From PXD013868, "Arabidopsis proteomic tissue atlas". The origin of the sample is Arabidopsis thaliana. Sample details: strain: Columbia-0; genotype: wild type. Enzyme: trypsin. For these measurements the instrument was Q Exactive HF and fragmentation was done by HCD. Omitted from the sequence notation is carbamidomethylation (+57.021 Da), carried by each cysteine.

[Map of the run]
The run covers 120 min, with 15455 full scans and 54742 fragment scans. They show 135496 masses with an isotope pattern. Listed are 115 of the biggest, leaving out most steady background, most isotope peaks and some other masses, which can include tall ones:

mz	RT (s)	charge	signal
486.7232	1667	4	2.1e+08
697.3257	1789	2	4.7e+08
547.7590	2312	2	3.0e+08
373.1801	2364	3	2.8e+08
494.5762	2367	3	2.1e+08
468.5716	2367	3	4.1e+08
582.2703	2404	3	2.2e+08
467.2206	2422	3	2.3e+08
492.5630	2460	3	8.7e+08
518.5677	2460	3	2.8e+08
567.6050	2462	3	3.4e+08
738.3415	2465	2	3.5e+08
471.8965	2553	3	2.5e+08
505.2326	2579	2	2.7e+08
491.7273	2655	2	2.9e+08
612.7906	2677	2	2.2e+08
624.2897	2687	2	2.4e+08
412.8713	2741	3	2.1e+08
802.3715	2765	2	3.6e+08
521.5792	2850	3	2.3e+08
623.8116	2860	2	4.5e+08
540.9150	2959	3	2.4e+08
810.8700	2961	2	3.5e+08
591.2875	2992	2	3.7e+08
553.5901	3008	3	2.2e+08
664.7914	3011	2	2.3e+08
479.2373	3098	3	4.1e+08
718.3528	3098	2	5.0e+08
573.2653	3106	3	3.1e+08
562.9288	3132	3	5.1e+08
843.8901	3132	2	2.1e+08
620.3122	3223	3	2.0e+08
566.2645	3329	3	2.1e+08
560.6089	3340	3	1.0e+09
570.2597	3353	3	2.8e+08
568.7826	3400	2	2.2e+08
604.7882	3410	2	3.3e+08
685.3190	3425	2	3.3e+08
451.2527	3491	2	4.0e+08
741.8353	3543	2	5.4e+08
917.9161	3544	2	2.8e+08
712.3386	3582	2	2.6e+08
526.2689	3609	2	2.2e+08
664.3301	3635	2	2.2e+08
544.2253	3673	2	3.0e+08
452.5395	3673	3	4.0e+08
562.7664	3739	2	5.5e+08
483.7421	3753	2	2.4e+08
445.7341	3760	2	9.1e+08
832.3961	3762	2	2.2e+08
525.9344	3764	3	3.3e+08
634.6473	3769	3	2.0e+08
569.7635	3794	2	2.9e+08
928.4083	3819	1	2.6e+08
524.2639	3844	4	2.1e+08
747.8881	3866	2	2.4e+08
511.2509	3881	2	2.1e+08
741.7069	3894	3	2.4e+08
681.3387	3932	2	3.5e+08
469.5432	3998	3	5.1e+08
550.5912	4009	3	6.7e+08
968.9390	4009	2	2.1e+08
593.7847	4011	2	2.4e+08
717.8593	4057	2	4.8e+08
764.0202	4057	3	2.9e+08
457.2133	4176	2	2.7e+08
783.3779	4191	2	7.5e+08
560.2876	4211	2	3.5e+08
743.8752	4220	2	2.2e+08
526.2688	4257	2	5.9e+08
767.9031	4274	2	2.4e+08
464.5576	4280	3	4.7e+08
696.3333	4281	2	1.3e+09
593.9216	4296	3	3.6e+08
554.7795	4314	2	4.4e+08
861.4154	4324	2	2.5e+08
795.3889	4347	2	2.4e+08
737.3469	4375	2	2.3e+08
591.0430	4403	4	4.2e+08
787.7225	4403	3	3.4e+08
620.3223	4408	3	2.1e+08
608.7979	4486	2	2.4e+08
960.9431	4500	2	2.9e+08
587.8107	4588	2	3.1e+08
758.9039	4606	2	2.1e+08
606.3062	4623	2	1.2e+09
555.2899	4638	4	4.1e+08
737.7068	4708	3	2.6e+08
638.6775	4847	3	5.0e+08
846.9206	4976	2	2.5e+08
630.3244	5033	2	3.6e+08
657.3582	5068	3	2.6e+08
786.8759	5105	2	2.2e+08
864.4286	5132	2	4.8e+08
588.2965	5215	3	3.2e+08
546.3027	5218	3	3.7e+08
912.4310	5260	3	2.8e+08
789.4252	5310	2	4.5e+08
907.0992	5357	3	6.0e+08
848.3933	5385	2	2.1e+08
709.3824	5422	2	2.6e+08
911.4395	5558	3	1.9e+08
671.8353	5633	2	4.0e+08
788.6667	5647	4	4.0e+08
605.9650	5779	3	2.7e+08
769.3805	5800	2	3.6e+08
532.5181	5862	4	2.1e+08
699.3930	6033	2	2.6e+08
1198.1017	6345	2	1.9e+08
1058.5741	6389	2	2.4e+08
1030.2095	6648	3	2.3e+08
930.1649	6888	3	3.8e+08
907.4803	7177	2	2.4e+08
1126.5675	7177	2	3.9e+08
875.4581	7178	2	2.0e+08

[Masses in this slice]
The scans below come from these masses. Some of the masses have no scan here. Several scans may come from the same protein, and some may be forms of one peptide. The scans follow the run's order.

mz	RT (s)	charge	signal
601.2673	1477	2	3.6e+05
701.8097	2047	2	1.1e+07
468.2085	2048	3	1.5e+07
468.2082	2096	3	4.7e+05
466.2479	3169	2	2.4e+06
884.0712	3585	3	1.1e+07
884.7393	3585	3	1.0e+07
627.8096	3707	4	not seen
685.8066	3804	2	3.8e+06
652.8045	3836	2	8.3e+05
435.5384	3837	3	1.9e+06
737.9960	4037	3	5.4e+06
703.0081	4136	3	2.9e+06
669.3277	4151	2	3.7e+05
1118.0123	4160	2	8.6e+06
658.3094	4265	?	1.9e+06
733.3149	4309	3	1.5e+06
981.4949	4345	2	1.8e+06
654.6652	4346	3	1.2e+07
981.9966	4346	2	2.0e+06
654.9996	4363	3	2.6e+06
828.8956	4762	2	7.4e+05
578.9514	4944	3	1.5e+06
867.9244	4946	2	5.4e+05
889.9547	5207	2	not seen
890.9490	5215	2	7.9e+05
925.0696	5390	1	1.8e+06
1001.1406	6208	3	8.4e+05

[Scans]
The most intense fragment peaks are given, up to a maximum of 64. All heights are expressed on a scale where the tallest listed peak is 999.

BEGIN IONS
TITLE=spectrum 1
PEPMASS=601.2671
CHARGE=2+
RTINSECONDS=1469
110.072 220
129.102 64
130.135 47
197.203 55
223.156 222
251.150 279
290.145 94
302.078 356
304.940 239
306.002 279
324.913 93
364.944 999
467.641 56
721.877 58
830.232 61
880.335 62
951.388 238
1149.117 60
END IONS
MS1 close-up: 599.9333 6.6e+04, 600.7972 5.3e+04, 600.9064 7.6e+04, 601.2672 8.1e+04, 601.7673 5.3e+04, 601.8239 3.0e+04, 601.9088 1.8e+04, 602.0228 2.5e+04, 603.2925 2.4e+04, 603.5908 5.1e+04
Assignments: 290.145 (y2); 880.335 (y7); 951.388 (y8); 251.150 (b2); 223.156 (a2); 110.072 (immonium H)
Putative peptide: HLATVCDDDR 0.75
From: At3g57000 (F24I3.80, Q9M1J8), if the peptide is right

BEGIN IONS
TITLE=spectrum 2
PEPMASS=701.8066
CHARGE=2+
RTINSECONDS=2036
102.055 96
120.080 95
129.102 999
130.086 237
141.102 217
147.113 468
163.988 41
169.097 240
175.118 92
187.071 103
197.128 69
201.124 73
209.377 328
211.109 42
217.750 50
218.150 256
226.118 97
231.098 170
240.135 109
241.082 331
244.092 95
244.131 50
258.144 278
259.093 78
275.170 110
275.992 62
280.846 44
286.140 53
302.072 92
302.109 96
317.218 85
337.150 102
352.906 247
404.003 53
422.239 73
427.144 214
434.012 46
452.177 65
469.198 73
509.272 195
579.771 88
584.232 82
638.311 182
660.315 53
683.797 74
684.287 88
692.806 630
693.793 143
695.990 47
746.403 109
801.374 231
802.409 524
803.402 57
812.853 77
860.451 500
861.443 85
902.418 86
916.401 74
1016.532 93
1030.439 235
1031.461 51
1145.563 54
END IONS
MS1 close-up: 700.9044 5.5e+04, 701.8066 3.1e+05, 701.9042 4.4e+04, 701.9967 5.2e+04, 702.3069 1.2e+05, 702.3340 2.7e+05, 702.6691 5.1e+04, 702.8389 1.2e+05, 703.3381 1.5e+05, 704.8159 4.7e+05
Assignments: 147.113 (y1); 275.170 (y2); 422.239 (y3); 509.272 (y4); 638.311 (y5); 801.374 (y6); 916.401 (y7); 1030.439 (y8); 579.771 (y9(2+)); 129.102 (y1-H2O); 130.086 (y1-NH3); 258.144 (y2-NH3); 469.198 (b4-H2O); 584.232 (b5-H2O); 102.055 (a1); 692.806 (precursor-H2O(2+)); 120.080 (immonium F)
Putative peptide: EDKNDYESFQK 0.99
From: Maltase (AT9943_LOCUS18913, A0A7G2FDZ4)

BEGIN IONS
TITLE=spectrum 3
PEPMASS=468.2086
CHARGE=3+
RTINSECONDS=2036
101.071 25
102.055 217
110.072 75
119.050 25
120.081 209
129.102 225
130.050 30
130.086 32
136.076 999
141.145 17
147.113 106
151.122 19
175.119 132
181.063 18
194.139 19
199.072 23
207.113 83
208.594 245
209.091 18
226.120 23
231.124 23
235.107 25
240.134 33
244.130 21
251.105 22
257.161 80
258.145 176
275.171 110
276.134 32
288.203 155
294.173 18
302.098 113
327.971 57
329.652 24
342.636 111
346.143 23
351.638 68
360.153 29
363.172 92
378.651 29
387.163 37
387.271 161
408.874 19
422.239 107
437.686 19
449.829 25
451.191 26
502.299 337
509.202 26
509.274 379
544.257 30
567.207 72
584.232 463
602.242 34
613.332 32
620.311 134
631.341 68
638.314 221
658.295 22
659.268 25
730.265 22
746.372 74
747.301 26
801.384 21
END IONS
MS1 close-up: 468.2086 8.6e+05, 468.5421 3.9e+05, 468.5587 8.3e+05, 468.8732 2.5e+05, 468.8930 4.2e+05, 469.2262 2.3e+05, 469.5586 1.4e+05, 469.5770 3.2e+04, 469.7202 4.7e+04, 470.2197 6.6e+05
The same neutral mass as scan 2, in a different charge state and at about the same time. Recurring here: scan 2's y1, y2, y3, y4, y5 and y6.
Assignments: 147.113 (y1); 275.171 (y2); 422.239 (y3); 509.274 (y4); 638.314 (y5); 801.384 (y6); 602.242 (b5); 129.102 (y1-H2O); 130.086 (y1-NH3); 257.161 (y2-H2O); 258.145 (y2-NH3); 235.107 (b4-H2O(2+)); 584.232 (b5-H2O); 747.301 (b6-H2O); 102.055 (a1); 276.134 (int. FQ); 101.071 (immonium Q); 120.081 (immonium F); 136.076 (immonium Y)
Putative peptide: EDKNDYESFQK 0.99
From: Maltase (AT9943_LOCUS18913, A0A7G2FDZ4)
Probably co-isolated: DKHYNDEDVIR, charge 3, m/z 468.56; its peaks: 175.119 (y1); 244.130 (b2); 288.203 (y2); 387.271 (y3); 502.299 (y4); 631.341 (y5); 658.295 (b5); 746.372 (y6)

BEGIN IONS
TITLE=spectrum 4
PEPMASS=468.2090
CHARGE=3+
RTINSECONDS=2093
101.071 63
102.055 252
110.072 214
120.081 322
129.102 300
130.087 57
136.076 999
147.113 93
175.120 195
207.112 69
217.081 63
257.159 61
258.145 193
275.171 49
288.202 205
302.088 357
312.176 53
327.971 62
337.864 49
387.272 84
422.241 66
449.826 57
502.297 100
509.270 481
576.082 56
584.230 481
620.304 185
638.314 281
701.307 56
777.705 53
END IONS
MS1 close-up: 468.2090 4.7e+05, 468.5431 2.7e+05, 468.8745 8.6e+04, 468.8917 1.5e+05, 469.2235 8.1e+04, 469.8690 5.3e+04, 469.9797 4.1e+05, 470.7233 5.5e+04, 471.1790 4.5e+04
The same precursor as scan 3. Recurring here: that scan's y1, y2, y3, y4 and y5.
Assignments: 147.113 (y1); 275.171 (y2); 422.241 (y3); 509.270 (y4); 638.314 (y5); 129.102 (y1-H2O); 130.087 (y1-NH3); 257.159 (y2-H2O); 258.145 (y2-NH3); 620.304 (y5-H2O); 584.230 (b5-H2O); 102.055 (a1); 217.081 (a2); 101.071 (immonium Q); 120.081 (immonium F); 136.076 (immonium Y)
Putative peptide: EDKNDYESFQK 0.99
From: Maltase (AT9943_LOCUS18913, A0A7G2FDZ4)

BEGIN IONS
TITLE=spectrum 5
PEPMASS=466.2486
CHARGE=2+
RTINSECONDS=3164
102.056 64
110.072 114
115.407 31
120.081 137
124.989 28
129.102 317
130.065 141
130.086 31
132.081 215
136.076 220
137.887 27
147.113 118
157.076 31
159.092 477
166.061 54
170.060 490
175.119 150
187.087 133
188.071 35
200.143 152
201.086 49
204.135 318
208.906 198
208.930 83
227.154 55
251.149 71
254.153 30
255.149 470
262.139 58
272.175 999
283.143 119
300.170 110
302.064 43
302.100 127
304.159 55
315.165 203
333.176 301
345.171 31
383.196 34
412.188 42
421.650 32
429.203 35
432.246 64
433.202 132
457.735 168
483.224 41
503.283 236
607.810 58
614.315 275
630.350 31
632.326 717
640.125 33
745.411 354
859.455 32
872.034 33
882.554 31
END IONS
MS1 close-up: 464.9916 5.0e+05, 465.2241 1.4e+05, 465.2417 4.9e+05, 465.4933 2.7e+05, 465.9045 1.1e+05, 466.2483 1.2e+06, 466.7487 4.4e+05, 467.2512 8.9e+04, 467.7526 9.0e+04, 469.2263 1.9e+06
Assignments: 147.113 (y1); 204.135 (y2); 333.176 (y3); 432.246 (y4); 503.283 (y5); 632.326 (y6); 745.411 (y7); 300.170 (b2); 129.102 (y1-H2O); 130.086 (y1-NH3); 315.165 (y3-H2O); 614.315 (y6-H2O); 272.175 (a2); 457.735 (precursor-NH3(2+)); 201.086 (int. EA); 102.056 (immonium E); 159.092 (immonium W)
Putative peptide: WIEAVEGK 0.99
From: Aspartate--tRNA ligase 2, cytoplasmic (IBI1, Q9M084)

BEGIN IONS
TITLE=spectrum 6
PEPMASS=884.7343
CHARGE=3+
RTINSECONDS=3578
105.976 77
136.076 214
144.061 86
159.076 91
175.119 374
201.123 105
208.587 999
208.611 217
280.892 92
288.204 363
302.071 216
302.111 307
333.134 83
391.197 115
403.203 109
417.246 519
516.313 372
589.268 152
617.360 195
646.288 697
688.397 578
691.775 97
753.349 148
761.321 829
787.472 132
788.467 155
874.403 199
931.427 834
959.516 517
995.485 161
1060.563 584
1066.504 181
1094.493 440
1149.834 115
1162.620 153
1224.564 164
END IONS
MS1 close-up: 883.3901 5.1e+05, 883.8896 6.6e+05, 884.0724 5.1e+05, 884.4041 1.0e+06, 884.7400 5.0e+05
Assignments: 175.119 (y1); 403.203 (y3); 589.268 (y5); 646.288 (y6); 761.321 (y7); 874.403 (y8); 931.427 (y9); 1094.493 (y10); 159.076 (b2); 753.349 (b7); 995.485 (b9); 1066.504 (b10); 1224.564 (b12); 201.123 (int. SL); 136.076 (immonium Y)
Putative peptide: ASLTDHQLEASASGTSYGLDGGENNR with an M+2 precursor 0.99
From: Auxin response factor 7 (ARF7, P93022)

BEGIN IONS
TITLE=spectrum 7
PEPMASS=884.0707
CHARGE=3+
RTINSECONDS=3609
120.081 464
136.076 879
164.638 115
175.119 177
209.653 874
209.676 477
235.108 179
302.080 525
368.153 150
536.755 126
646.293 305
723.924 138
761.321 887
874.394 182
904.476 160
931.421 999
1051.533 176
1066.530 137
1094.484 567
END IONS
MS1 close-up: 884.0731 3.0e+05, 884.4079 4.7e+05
Assignments: 175.119 (y1); 646.293 (y6); 761.321 (y7); 874.394 (y8); 931.421 (y9); 1094.484 (y10); 1066.530 (b10); 136.076 (immonium Y)
Putative peptide: ASLTDHQLEASASGTSYGLDGGENNR 0.90
From: Auxin response factor 7 (ARF7, P93022)

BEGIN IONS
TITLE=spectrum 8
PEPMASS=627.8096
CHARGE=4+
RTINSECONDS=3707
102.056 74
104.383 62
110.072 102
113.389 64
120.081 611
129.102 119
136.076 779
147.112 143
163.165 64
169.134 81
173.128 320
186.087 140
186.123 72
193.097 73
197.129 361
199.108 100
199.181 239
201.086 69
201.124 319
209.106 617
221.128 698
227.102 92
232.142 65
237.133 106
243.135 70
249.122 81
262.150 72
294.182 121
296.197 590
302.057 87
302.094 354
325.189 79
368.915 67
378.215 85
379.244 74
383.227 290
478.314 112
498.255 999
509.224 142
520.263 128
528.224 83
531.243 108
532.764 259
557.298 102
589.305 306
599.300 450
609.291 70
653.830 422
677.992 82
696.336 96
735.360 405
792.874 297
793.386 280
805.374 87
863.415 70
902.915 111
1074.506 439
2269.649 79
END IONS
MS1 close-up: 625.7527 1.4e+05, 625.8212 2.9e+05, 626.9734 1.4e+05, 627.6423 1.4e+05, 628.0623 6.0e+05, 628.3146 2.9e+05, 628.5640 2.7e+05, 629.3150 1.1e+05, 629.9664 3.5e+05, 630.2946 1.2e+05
Assignments: 532.764 (y8(2+)); 589.305 (y9(2+)); 653.830 (y10(2+)); 735.360 (y11(2+)); 792.874 (y12(2+)); 902.915 (y14(2+)); 379.244 (b3); 478.314 (b4); 520.263 (b9(2+)); 102.056 (immonium E); 110.072 (immonium H); 136.076 (immonium Y)
Putative peptide: KIHVPEGYDYELYNRNDINR 0.90
From: UDP-arabinopyranose mutase 2 (RGP2, Q9LFW1)

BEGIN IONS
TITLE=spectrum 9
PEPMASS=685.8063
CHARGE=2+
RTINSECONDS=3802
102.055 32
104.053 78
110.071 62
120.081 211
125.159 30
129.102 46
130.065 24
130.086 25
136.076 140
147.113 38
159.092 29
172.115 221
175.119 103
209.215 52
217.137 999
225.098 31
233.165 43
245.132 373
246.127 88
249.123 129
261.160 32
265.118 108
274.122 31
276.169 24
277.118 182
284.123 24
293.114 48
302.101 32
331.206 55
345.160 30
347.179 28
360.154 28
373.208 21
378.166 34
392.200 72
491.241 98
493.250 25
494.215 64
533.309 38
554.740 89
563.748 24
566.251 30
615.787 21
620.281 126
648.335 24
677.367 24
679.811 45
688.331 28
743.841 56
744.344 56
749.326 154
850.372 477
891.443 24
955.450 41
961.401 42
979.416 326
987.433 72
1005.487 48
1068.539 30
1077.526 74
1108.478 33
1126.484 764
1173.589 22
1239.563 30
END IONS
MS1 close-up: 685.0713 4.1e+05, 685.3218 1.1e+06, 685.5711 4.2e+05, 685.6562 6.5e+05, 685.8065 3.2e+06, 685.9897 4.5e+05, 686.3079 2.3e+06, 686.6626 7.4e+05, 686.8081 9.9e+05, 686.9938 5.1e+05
Assignments: 175.119 (y1); 331.206 (y3); 491.241 (y4); 620.281 (y5); 749.326 (y6); 850.372 (y7); 979.416 (y8); 1126.484 (y9); 563.748 (y9(2+)); 1239.563 (y10); 245.132 (b2); 392.200 (b3); 961.401 (y8-H2O); 1108.478 (y9-H2O); 554.740 (y9-H2O(2+)); 217.137 (a2); 233.165 (int. IF-CO); 249.123 (int. FE-CO); 261.160 (int. IF); 277.118 (int. FE); 360.154 (int. FET-H2O); 378.166 (int. FET); 102.055 (immonium E); 104.053 (immonium M); 120.081 (immonium F)
Putative peptide: MIFETEECGVR 0.99
From: Auxin response factor 7 (ARF7, P93022)

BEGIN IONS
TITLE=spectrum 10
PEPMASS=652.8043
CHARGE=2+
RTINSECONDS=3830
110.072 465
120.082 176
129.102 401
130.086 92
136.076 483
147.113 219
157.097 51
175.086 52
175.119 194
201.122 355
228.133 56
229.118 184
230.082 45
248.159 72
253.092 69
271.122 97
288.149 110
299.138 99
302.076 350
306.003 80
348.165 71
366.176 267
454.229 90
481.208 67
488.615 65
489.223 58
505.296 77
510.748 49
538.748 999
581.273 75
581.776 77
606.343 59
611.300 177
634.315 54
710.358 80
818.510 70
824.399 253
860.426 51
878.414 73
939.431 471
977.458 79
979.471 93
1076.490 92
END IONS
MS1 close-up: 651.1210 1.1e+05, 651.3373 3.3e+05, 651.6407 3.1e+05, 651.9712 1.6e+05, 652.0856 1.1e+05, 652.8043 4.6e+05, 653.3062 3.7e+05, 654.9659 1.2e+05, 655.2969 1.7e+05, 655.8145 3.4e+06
Assignments: 175.119 (y1); 710.358 (y5); 824.399 (y6); 939.431 (y7); 1076.490 (y8); 538.748 (y8(2+)); 229.118 (b2); 366.176 (b3); 481.208 (b4); 348.165 (b3-H2O); 201.122 (a2); 253.092 (int. HD); 110.072 (immonium H); 120.082 (immonium F)
Putative peptide: DIHDNTWTFR 0.99
From: Auxin response factor 7 (ARF7, P93022)

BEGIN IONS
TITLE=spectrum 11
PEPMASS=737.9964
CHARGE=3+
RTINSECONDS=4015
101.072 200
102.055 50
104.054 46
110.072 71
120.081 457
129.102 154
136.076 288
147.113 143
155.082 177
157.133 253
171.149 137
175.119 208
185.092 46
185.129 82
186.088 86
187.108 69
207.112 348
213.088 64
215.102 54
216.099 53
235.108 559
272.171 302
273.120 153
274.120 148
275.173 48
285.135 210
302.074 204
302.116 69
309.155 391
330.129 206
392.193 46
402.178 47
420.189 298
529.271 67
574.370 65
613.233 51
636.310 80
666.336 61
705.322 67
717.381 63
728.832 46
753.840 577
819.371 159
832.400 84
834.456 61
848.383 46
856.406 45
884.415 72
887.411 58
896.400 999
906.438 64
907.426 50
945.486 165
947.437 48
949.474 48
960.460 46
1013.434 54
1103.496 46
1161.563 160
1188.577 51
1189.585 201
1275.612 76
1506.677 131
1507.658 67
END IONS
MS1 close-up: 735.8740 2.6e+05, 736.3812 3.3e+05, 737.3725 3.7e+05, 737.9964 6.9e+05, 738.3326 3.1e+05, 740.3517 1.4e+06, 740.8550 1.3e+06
Assignments: 175.119 (y1); 574.370 (y5); 834.456 (y7); 949.474 (y8); 705.322 (y12(2+)); 1506.677 (y13); 753.840 (y13(2+)); 819.371 (y14(2+)); 896.400 (y16(2+)); 235.108 (b2); 420.189 (b4); 1161.563 (y10-H2O); 274.120 (b3-H2O); 402.178 (b4-H2O); 207.112 (a2); 392.193 (a4); 155.082 (int. PG); 157.133 (int. AL-CO); 185.092 (int. PD-CO); 185.129 (int. AL); 186.088 (int. GQ); 213.088 (int. PD); 273.120 (int. SGQ); 613.233 (int. PGMPDD); 101.072 (immonium Q); 102.055 (immonium E); 104.054 (immonium M); 120.081 (immonium F)
Putative peptide: FSGQPGMPDDETDMESALKR with an M+1 precursor 0.90
From: Auxin response factor 7 (ARF7, P93022)

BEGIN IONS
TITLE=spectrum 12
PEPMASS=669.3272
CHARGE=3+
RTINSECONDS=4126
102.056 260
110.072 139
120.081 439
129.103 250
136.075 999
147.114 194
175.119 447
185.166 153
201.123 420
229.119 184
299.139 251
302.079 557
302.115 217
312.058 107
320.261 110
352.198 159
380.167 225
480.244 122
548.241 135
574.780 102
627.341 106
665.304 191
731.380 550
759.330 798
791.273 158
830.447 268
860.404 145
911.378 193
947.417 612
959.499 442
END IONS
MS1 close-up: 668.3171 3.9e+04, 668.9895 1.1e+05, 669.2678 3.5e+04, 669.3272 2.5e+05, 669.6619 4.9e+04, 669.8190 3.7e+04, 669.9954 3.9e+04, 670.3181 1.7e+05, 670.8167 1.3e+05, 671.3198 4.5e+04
Assignments: 175.119 (y1); 548.241 (y4); 759.330 (y6); 380.167 (y6(2+)); 947.417 (y8); 731.380 (b7); 830.447 (b8); 959.499 (b9); 480.244 (b9(2+)); 201.123 (int. VE-CO); 229.119 (int. VE); 102.056 (immonium E); 120.081 (immonium F)
Putative peptide: AGRFDALVEVSTPNEEDR with an M+1 precursor 0.90
From: Cell division control protein 48 homolog B (CDC48B, Q9ZPR1)

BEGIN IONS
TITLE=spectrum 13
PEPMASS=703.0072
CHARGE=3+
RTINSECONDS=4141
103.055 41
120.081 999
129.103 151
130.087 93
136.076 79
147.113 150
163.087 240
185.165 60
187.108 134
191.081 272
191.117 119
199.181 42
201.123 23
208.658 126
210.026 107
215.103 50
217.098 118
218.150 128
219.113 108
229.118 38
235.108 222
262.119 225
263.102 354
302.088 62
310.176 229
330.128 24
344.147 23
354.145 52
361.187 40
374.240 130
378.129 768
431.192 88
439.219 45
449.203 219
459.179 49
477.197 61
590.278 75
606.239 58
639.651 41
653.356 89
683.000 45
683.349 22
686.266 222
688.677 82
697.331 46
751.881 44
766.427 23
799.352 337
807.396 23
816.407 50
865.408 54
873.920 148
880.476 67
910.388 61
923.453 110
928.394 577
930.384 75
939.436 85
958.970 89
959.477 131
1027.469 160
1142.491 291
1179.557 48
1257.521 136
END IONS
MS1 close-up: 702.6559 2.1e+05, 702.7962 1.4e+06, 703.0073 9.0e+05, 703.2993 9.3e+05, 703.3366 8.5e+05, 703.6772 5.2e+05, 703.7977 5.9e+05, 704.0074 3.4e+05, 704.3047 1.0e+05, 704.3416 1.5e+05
Assignments: 147.113 (y1); 310.176 (y2); 439.219 (y3); 653.356 (y5); 766.427 (y6); 880.476 (y7); 683.349 (y11(2+)); 751.881 (y12(2+)); 816.407 (y13(2+)); 873.920 (y14(2+)); 923.453 (y15(2+)); 958.970 (y16(2+)); 639.651 (y16(3+)); 191.081 (b1); 262.119 (b2); 361.187 (b3); 129.103 (y1-H2O); 130.087 (y1-NH3); 807.396 (y13-H2O(2+)); 865.408 (y14-NH3(2+)); 163.087 (a1); 697.331 (precursor-NH3(3+)); 344.147 (int. VDE); 120.081 (immonium F); 136.076 (immonium Y); 959.477 (y16(2+)+i)
Putative peptide: [+43.0058]-FAVDEHNKNENLTLEYK 0.85
From: Cysteine proteinase inhibitor 1 (CYS1, Q945Q1)

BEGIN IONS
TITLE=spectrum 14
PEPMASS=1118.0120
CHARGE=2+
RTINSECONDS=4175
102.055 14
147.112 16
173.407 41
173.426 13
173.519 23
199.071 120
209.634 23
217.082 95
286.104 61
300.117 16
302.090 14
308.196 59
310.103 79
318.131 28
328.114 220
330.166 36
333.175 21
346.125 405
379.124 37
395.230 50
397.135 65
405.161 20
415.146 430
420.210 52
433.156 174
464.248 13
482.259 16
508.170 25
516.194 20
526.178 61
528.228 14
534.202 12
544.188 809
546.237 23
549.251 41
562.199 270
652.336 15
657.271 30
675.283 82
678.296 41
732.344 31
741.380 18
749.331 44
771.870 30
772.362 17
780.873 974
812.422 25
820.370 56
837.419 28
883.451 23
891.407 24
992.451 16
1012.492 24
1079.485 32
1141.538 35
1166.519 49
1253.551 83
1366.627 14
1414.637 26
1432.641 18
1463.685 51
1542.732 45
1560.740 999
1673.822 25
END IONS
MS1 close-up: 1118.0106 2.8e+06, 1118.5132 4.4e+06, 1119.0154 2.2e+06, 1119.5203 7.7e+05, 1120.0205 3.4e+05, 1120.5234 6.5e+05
Assignments: 147.112 (y1); 333.175 (y3); 420.210 (y4); 549.251 (y5); 678.296 (y6); 749.331 (y7); 820.370 (y8); 891.407 (y9); 992.451 (y10); 1079.485 (y11); 1166.519 (y12); 1253.551 (y13); 1366.627 (y14); 1463.685 (y15); 732.344 (y15(2+)); 1560.740 (y16); 780.873 (y16(2+)); 1673.822 (y17); 837.419 (y17(2+)); 217.082 (b2); 346.125 (b3); 433.156 (b4); 562.199 (b5); 675.283 (b6); 1542.732 (y16-H2O); 771.870 (y16-H2O(2+)); 772.362 (y16-NH3(2+)); 199.071 (b2-H2O); 328.114 (b3-H2O); 415.146 (b4-H2O); 544.188 (b5-H2O); 657.271 (b6-H2O); 102.055 (a1); 318.131 (a3); 405.161 (a4); 534.202 (a5); 308.196 (int. IPP); 330.166 (int. SEI); 395.230 (int. PPLS); 482.259 (int. PPLSS)
Putative peptide: [+42.0106]-SSESEIPPLSSSTAAAEESGEK 0.99
From: Aspartate--tRNA ligase 2, cytoplasmic (IBI1, Q9M084)

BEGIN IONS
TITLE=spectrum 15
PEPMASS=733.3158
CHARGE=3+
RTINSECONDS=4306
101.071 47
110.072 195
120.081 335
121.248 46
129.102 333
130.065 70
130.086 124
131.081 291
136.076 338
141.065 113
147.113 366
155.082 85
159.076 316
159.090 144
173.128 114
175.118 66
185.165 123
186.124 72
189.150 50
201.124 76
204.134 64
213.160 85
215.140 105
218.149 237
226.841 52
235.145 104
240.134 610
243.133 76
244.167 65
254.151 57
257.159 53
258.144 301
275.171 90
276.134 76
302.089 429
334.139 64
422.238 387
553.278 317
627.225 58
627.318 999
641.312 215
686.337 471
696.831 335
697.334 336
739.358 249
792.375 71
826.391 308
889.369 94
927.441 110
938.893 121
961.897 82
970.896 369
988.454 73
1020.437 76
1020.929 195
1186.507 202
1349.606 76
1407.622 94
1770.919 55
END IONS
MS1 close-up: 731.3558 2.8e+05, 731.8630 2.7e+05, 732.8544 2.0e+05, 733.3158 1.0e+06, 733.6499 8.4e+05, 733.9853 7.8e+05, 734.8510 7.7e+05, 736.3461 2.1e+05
Assignments: 147.113 (y1); 275.171 (y2); 422.238 (y3); 553.278 (y4); 739.358 (y5); 826.391 (y6); 927.441 (y7); 1186.507 (y10); 889.369 (y15(2+)); 970.896 (y16(2+)); 1020.437 (y17(2+)); 159.076 (b2); 258.144 (b3); 129.102 (y1-H2O); 130.086 (y1-NH3); 257.159 (y2-H2O); 961.897 (y16-H2O(2+)); 141.065 (b2-H2O); 240.134 (b3-H2O); 131.081 (a2); 173.128 (int. TV-CO); 201.124 (int. TV); 276.134 (int. FQ); 101.071 (immonium Q); 110.072 (immonium H); 120.081 (immonium F); 136.076 (immonium Y); 159.090 (immonium W)
Putative peptide: GTVYM[+15.9949]SHGYGSDTSWMFQK 0.99
From: Caffeoylshikimate esterase (CSE, Q9C942)

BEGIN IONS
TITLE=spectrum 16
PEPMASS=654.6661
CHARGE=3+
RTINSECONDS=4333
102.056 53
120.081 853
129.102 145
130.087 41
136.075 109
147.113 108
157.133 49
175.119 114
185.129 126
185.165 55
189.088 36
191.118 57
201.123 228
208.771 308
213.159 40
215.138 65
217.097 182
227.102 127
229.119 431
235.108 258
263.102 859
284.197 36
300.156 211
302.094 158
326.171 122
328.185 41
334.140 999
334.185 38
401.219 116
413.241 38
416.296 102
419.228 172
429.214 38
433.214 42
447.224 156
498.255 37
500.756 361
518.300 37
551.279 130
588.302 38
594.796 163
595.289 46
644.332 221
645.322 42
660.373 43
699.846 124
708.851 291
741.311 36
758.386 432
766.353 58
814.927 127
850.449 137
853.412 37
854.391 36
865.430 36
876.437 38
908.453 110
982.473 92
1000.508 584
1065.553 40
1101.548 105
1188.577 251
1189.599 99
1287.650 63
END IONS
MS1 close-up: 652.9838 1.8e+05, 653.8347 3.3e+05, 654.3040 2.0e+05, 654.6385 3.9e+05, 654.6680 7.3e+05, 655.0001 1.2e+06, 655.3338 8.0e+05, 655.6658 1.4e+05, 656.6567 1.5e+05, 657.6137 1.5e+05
Assignments: 147.113 (y1); 416.296 (y3); 660.373 (y5); 1000.508 (y8); 500.756 (y8(2+)); 1101.548 (y9); 551.279 (y9(2+)); 1188.577 (y10); 594.796 (y10(2+)); 1287.650 (y11); 644.332 (y11(2+)); 708.851 (y12(2+)); 758.386 (y13(2+)); 814.927 (y14(2+)); 850.449 (y15(2+)); 263.102 (b2); 334.140 (b3); 447.224 (b4); 908.453 (b16(2+)); 129.102 (y1-H2O); 130.087 (y1-NH3); 699.846 (y12-H2O(2+)); 429.214 (b4-H2O); 235.108 (a2); 419.228 (a4); 157.133 (int. AL-CO); 185.129 (int. AL); 185.165 (int. LV-CO); 189.088 (int. ST); 201.123 (int. VE-CO); 213.159 (int. LV); 229.119 (int. VE); 284.197 (int. ALV); 300.156 (int. DAL); 328.185 (int. VEV); 413.241 (int. ALVE); 741.311 (int. PNEEDR); 102.056 (immonium E); 120.081 (immonium F)
Putative peptide: FDALVEVSTPNEEDRLK 0.99
From: Cell division control protein 48 homolog B (CDC48B, Q9ZPR1)

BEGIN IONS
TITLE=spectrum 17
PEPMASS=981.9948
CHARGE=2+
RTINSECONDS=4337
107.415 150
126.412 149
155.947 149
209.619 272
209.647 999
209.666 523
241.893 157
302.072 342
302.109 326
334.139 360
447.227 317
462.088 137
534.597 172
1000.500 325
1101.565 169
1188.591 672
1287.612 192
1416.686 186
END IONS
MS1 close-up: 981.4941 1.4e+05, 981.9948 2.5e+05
Assignments: 1000.500 (y8); 1101.565 (y9); 1188.591 (y10); 1416.686 (y12); 334.139 (b3); 447.227 (b4)
Putative peptide: FDALVEVSTPNEEDRLK with an M+1 precursor 0.90
From: Cell division control protein 48 homolog B (CDC48B, Q9ZPR1)

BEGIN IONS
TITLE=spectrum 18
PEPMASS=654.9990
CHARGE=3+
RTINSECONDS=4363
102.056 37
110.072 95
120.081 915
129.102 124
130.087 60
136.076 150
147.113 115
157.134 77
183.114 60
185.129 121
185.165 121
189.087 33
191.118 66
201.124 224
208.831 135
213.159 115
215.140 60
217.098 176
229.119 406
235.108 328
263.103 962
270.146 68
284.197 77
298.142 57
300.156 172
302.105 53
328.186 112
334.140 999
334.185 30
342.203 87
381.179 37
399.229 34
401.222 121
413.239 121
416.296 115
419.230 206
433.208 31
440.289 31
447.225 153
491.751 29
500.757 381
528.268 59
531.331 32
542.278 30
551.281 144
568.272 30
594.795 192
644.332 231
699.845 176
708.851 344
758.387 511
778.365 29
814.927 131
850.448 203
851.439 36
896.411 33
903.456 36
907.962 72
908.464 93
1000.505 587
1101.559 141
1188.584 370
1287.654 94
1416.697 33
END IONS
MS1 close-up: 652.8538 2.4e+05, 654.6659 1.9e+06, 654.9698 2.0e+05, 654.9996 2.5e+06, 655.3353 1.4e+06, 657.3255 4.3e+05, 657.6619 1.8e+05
Assignments: 147.113 (y1); 416.296 (y3); 903.456 (y7); 1000.505 (y8); 500.757 (y8(2+)); 1101.559 (y9); 551.281 (y9(2+)); 1188.584 (y10); 594.795 (y10(2+)); 1287.654 (y11); 644.332 (y11(2+)); 1416.697 (y12); 708.851 (y12(2+)); 758.387 (y13(2+)); 814.927 (y14(2+)); 850.448 (y15(2+)); 907.962 (y16(2+)); 263.103 (b2); 334.140 (b3); 447.225 (b4); 129.102 (y1-H2O); 130.087 (y1-NH3); 491.751 (y8-H2O(2+)); 542.278 (y9-H2O(2+)); 699.845 (y12-H2O(2+)); 235.108 (a2); 419.230 (a4); 157.134 (int. AL-CO); 185.129 (int. AL); 185.165 (int. LV-CO); 189.087 (int. ST); 201.124 (int. VE-CO); 213.159 (int. LV); 229.119 (int. VE); 284.197 (int. ALV); 300.156 (int. DAL); 328.186 (int. VEV); 342.203 (int. LVE); 413.239 (int. ALVE); 102.056 (immonium E); 120.081 (immonium F); 908.464 (y16(2+)+i)
Putative peptide: FDALVEVSTPNEEDRLK with an M+1 precursor 0.99
From: Cell division control protein 48 homolog B (CDC48B, Q9ZPR1)

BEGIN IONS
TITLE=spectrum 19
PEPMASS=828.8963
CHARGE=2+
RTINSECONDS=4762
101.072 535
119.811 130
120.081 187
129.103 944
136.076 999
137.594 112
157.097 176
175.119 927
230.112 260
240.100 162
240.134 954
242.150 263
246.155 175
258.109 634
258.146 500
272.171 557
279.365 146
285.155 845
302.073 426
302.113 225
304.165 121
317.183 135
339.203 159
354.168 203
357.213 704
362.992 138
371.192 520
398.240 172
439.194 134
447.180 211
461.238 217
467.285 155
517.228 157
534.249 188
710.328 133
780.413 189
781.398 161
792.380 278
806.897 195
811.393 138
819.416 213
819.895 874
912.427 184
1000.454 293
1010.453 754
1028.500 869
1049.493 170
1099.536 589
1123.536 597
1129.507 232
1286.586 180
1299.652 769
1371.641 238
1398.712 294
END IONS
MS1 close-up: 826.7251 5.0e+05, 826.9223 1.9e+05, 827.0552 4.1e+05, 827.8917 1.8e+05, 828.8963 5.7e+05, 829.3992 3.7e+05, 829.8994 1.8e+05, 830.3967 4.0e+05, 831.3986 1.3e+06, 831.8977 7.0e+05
Assignments: 175.119 (y1); 246.155 (y2); 792.380 (y8); 1010.453 (y9); 1123.536 (y10); 1286.586 (y11); 258.109 (b2); 371.192 (b3); 534.249 (b4); 240.100 (b2-H2O); 354.168 (b3-NH3); 517.228 (b4-NH3); 101.072 (a1); 230.112 (a2); 819.895 (precursor-H2O(2+)); 240.134 (int. SVA-H2O); 258.146 (int. SVA); 136.076 (immonium Y)
Putative peptide: QELYLW[+31.9898]DSVASSAR 0.90
From: Maltase (AT9943_LOCUS18913, A0A7G2FDZ4)

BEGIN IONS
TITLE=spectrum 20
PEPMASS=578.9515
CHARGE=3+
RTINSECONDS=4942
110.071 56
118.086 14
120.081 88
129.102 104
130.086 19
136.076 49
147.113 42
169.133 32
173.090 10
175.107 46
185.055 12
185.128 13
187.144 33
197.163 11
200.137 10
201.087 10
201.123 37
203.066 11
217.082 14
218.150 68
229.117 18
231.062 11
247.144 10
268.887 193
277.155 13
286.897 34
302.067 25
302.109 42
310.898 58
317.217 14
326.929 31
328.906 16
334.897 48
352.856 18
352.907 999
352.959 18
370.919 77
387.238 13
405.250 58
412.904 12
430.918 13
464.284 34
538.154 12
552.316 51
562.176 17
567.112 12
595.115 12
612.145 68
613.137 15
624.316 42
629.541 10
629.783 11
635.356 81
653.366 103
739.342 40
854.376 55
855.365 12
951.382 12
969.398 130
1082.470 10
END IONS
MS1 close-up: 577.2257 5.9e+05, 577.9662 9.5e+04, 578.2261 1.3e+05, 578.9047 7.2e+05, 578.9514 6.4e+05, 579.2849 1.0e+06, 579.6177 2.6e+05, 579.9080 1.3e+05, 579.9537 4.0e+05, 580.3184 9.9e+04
Assignments: 147.113 (y1); 218.150 (y2); 317.217 (y3); 464.284 (y4); 624.316 (y5); 739.342 (y6); 854.376 (y7); 969.398 (y8); 1082.470 (y9); 405.250 (b3); 552.316 (b4); 653.366 (b5); 129.102 (y1-H2O); 130.086 (y1-NH3); 200.137 (y2-H2O); 201.123 (y2-NH3); 951.382 (y8-H2O); 387.238 (b3-H2O); 635.356 (b5-H2O); 120.081 (immonium F); 136.076 (immonium Y)
Putative peptide: KYIFTIDDDCFVAK 0.99
From: UDP-arabinopyranose mutase 2 (RGP2, Q9LFW1) (or a close relative)

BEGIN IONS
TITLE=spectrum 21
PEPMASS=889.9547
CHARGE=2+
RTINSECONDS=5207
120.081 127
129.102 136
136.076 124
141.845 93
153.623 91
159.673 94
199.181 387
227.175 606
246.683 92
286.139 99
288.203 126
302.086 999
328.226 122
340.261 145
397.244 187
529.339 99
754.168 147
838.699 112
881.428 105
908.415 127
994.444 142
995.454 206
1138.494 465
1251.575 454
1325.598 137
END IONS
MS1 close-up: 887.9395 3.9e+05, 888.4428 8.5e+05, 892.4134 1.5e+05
Assignments: 908.415 (y8); 1138.494 (y10); 1251.575 (y11); 227.175 (b2); 129.102 (y1-H2O); 397.244 (b4-H2O); 199.181 (a2); 881.428 (precursor-NH3(2+)); 286.139 (int. DGL)
Putative peptide: LLSTLLTEM[+15.9949]DGLEEAK 0.90
From: Cell division control protein 48 homolog B (CDC48B, Q9ZPR1)

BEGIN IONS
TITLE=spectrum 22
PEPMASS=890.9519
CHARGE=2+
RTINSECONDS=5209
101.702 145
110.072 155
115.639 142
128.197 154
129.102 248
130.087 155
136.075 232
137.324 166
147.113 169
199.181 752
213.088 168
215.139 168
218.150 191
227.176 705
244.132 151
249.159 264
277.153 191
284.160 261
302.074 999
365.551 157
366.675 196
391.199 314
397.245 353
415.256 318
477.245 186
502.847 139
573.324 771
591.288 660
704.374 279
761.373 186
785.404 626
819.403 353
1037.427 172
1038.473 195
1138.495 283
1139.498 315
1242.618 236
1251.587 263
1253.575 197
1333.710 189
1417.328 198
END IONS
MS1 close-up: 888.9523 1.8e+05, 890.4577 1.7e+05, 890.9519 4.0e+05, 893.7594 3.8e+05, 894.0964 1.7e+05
Assignments: 147.113 (y1); 218.150 (y2); 761.373 (y7); 1138.495 (y10); 1251.587 (y11); 227.176 (b2); 415.256 (b4); 129.102 (y1-H2O); 130.087 (y1-NH3); 397.245 (b4-H2O); 199.181 (a2); 1139.498 (y10+i)
Putative peptide: LLSTLLTEM[+15.9949]DGLEEAK with an M+2 precursor 0.90
From: Cell division control protein 48 homolog B (CDC48B, Q9ZPR1)

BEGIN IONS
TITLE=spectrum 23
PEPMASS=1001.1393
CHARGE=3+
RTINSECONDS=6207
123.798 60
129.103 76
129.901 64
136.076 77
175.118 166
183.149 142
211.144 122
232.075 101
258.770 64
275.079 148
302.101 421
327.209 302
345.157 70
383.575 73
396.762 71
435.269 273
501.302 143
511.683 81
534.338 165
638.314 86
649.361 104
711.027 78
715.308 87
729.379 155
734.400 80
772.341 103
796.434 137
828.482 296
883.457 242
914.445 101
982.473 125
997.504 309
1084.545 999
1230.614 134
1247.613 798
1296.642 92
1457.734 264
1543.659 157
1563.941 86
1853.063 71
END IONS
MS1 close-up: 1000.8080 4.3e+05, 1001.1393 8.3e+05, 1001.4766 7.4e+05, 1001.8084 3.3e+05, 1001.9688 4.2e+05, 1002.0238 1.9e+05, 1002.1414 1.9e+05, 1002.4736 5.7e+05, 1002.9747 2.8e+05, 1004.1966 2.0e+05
Assignments: 175.118 (y1); 435.269 (y3); 534.338 (y4); 649.361 (y5); 796.434 (y6); 883.457 (y7); 997.504 (y8); 1084.545 (y9); 1247.613 (y10); 1457.734 (y12); 729.379 (y12(2+)); 327.209 (b3); 734.400 (b6); 982.473 (b8); 715.308 (b12(2+)); 1543.659 (b13); 772.341 (b13(2+)); 183.149 (int. PL-CO); 211.144 (int. PL); 232.075 (int. CA); 136.076 (immonium Y)
Putative peptide: AVRPFYTM[+15.9949]TCADNPLYSNSFDVFIR with an M+1 precursor 0.99
From: Aspartate--tRNA ligase 2, cytoplasmic (IBI1, Q9M084)

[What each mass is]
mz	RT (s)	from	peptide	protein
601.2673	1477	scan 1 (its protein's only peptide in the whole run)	HLATVCDDDR (uncertain)	F24I3.80, if the peptide is right (rests on one peptide)
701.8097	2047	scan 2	EDKNDYESFQK	Maltase (A0A7G2FDZ4)
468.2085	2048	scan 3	EDKNDYESFQK	Maltase (A0A7G2FDZ4)
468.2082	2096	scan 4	EDKNDYESFQK	Maltase (A0A7G2FDZ4)
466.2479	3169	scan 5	WIEAVEGK	IBI1
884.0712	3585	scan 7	ASLTDHQLEASASGTSYGLDGGENNR	ARF7
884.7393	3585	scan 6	ASLTDHQLEASASGTSYGLDGGENNR with an M+2 precursor	ARF7
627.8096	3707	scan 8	KIHVPEGYDYELYNRNDINR	RGP2
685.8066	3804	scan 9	MIFETEECGVR	ARF7
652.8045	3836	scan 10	DIHDNTWTFR	ARF7
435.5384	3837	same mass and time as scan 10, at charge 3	DIHDNTWTFR	ARF7
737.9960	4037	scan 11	FSGQPGMPDDETDMESALKR with an M+1 precursor	ARF7
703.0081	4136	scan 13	[+43.0058]-FAVDEHNKNENLTLEYK	CYS1
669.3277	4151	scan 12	AGRFDALVEVSTPNEEDR with an M+1 precursor	CDC48B
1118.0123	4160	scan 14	[+42.0106]-SSESEIPPLSSSTAAAEESGEK	IBI1
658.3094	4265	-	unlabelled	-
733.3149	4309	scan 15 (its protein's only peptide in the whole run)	GTVYM[+15.9949]SHGYGSDTSWMFQK	CSE (rests on one peptide)
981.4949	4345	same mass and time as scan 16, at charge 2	FDALVEVSTPNEEDRLK	CDC48B
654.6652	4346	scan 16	FDALVEVSTPNEEDRLK	CDC48B
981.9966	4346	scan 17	FDALVEVSTPNEEDRLK with an M+1 precursor	CDC48B
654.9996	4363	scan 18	FDALVEVSTPNEEDRLK with an M+1 precursor	CDC48B
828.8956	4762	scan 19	QELYLW[+31.9898]DSVASSAR	Maltase (A0A7G2FDZ4)
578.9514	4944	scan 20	KYIFTIDDDCFVAK	RGP2 (or a close relative)
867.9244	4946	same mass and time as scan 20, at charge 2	KYIFTIDDDCFVAK	RGP2 (or a close relative)
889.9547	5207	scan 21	LLSTLLTEM[+15.9949]DGLEEAK	CDC48B
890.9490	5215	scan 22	LLSTLLTEM[+15.9949]DGLEEAK with an M+2 precursor	CDC48B
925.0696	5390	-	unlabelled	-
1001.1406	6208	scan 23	AVRPFYTM[+15.9949]TCADNPLYSNSFDVFIR with an M+1 precursor	IBI1

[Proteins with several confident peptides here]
- Scans 2, 3, 4 and 19: 2 peptides of Maltase (AT9943_LOCUS18913, A0A7G2FDZ4). These scans cover residues 139-149 and 1046-1059 of its 1324 residues.
- Scans 5, 14 and 23: 3 peptides of Aspartate--tRNA ligase 2, cytoplasmic (IBI1, Q9M084). These scans cover residues 2-23, 86-93 and 454-478 of its 558 residues.
- Scans 6, 7, 9, 10 and 11: 4 peptides of Auxin response factor 7 (ARF7, P93022). These scans cover residues 171-180, 299-309, 374-393 and 906-931 of its 1164 residues.
- Scans 8 and 20: 2 peptides of UDP-arabinopyranose mutase 2 (RGP2, Q9LFW1). These scans cover residues 58-77 and 104-117 of its 360 residues. 1 of the peptides could also come from a close relative.
- Scans 12, 16, 17, 18, 21 and 22: 3 peptides of Cell division control protein 48 homolog B (CDC48B, Q9ZPR1). These scans cover residues 184-203 and 410-425 of its 603 residues.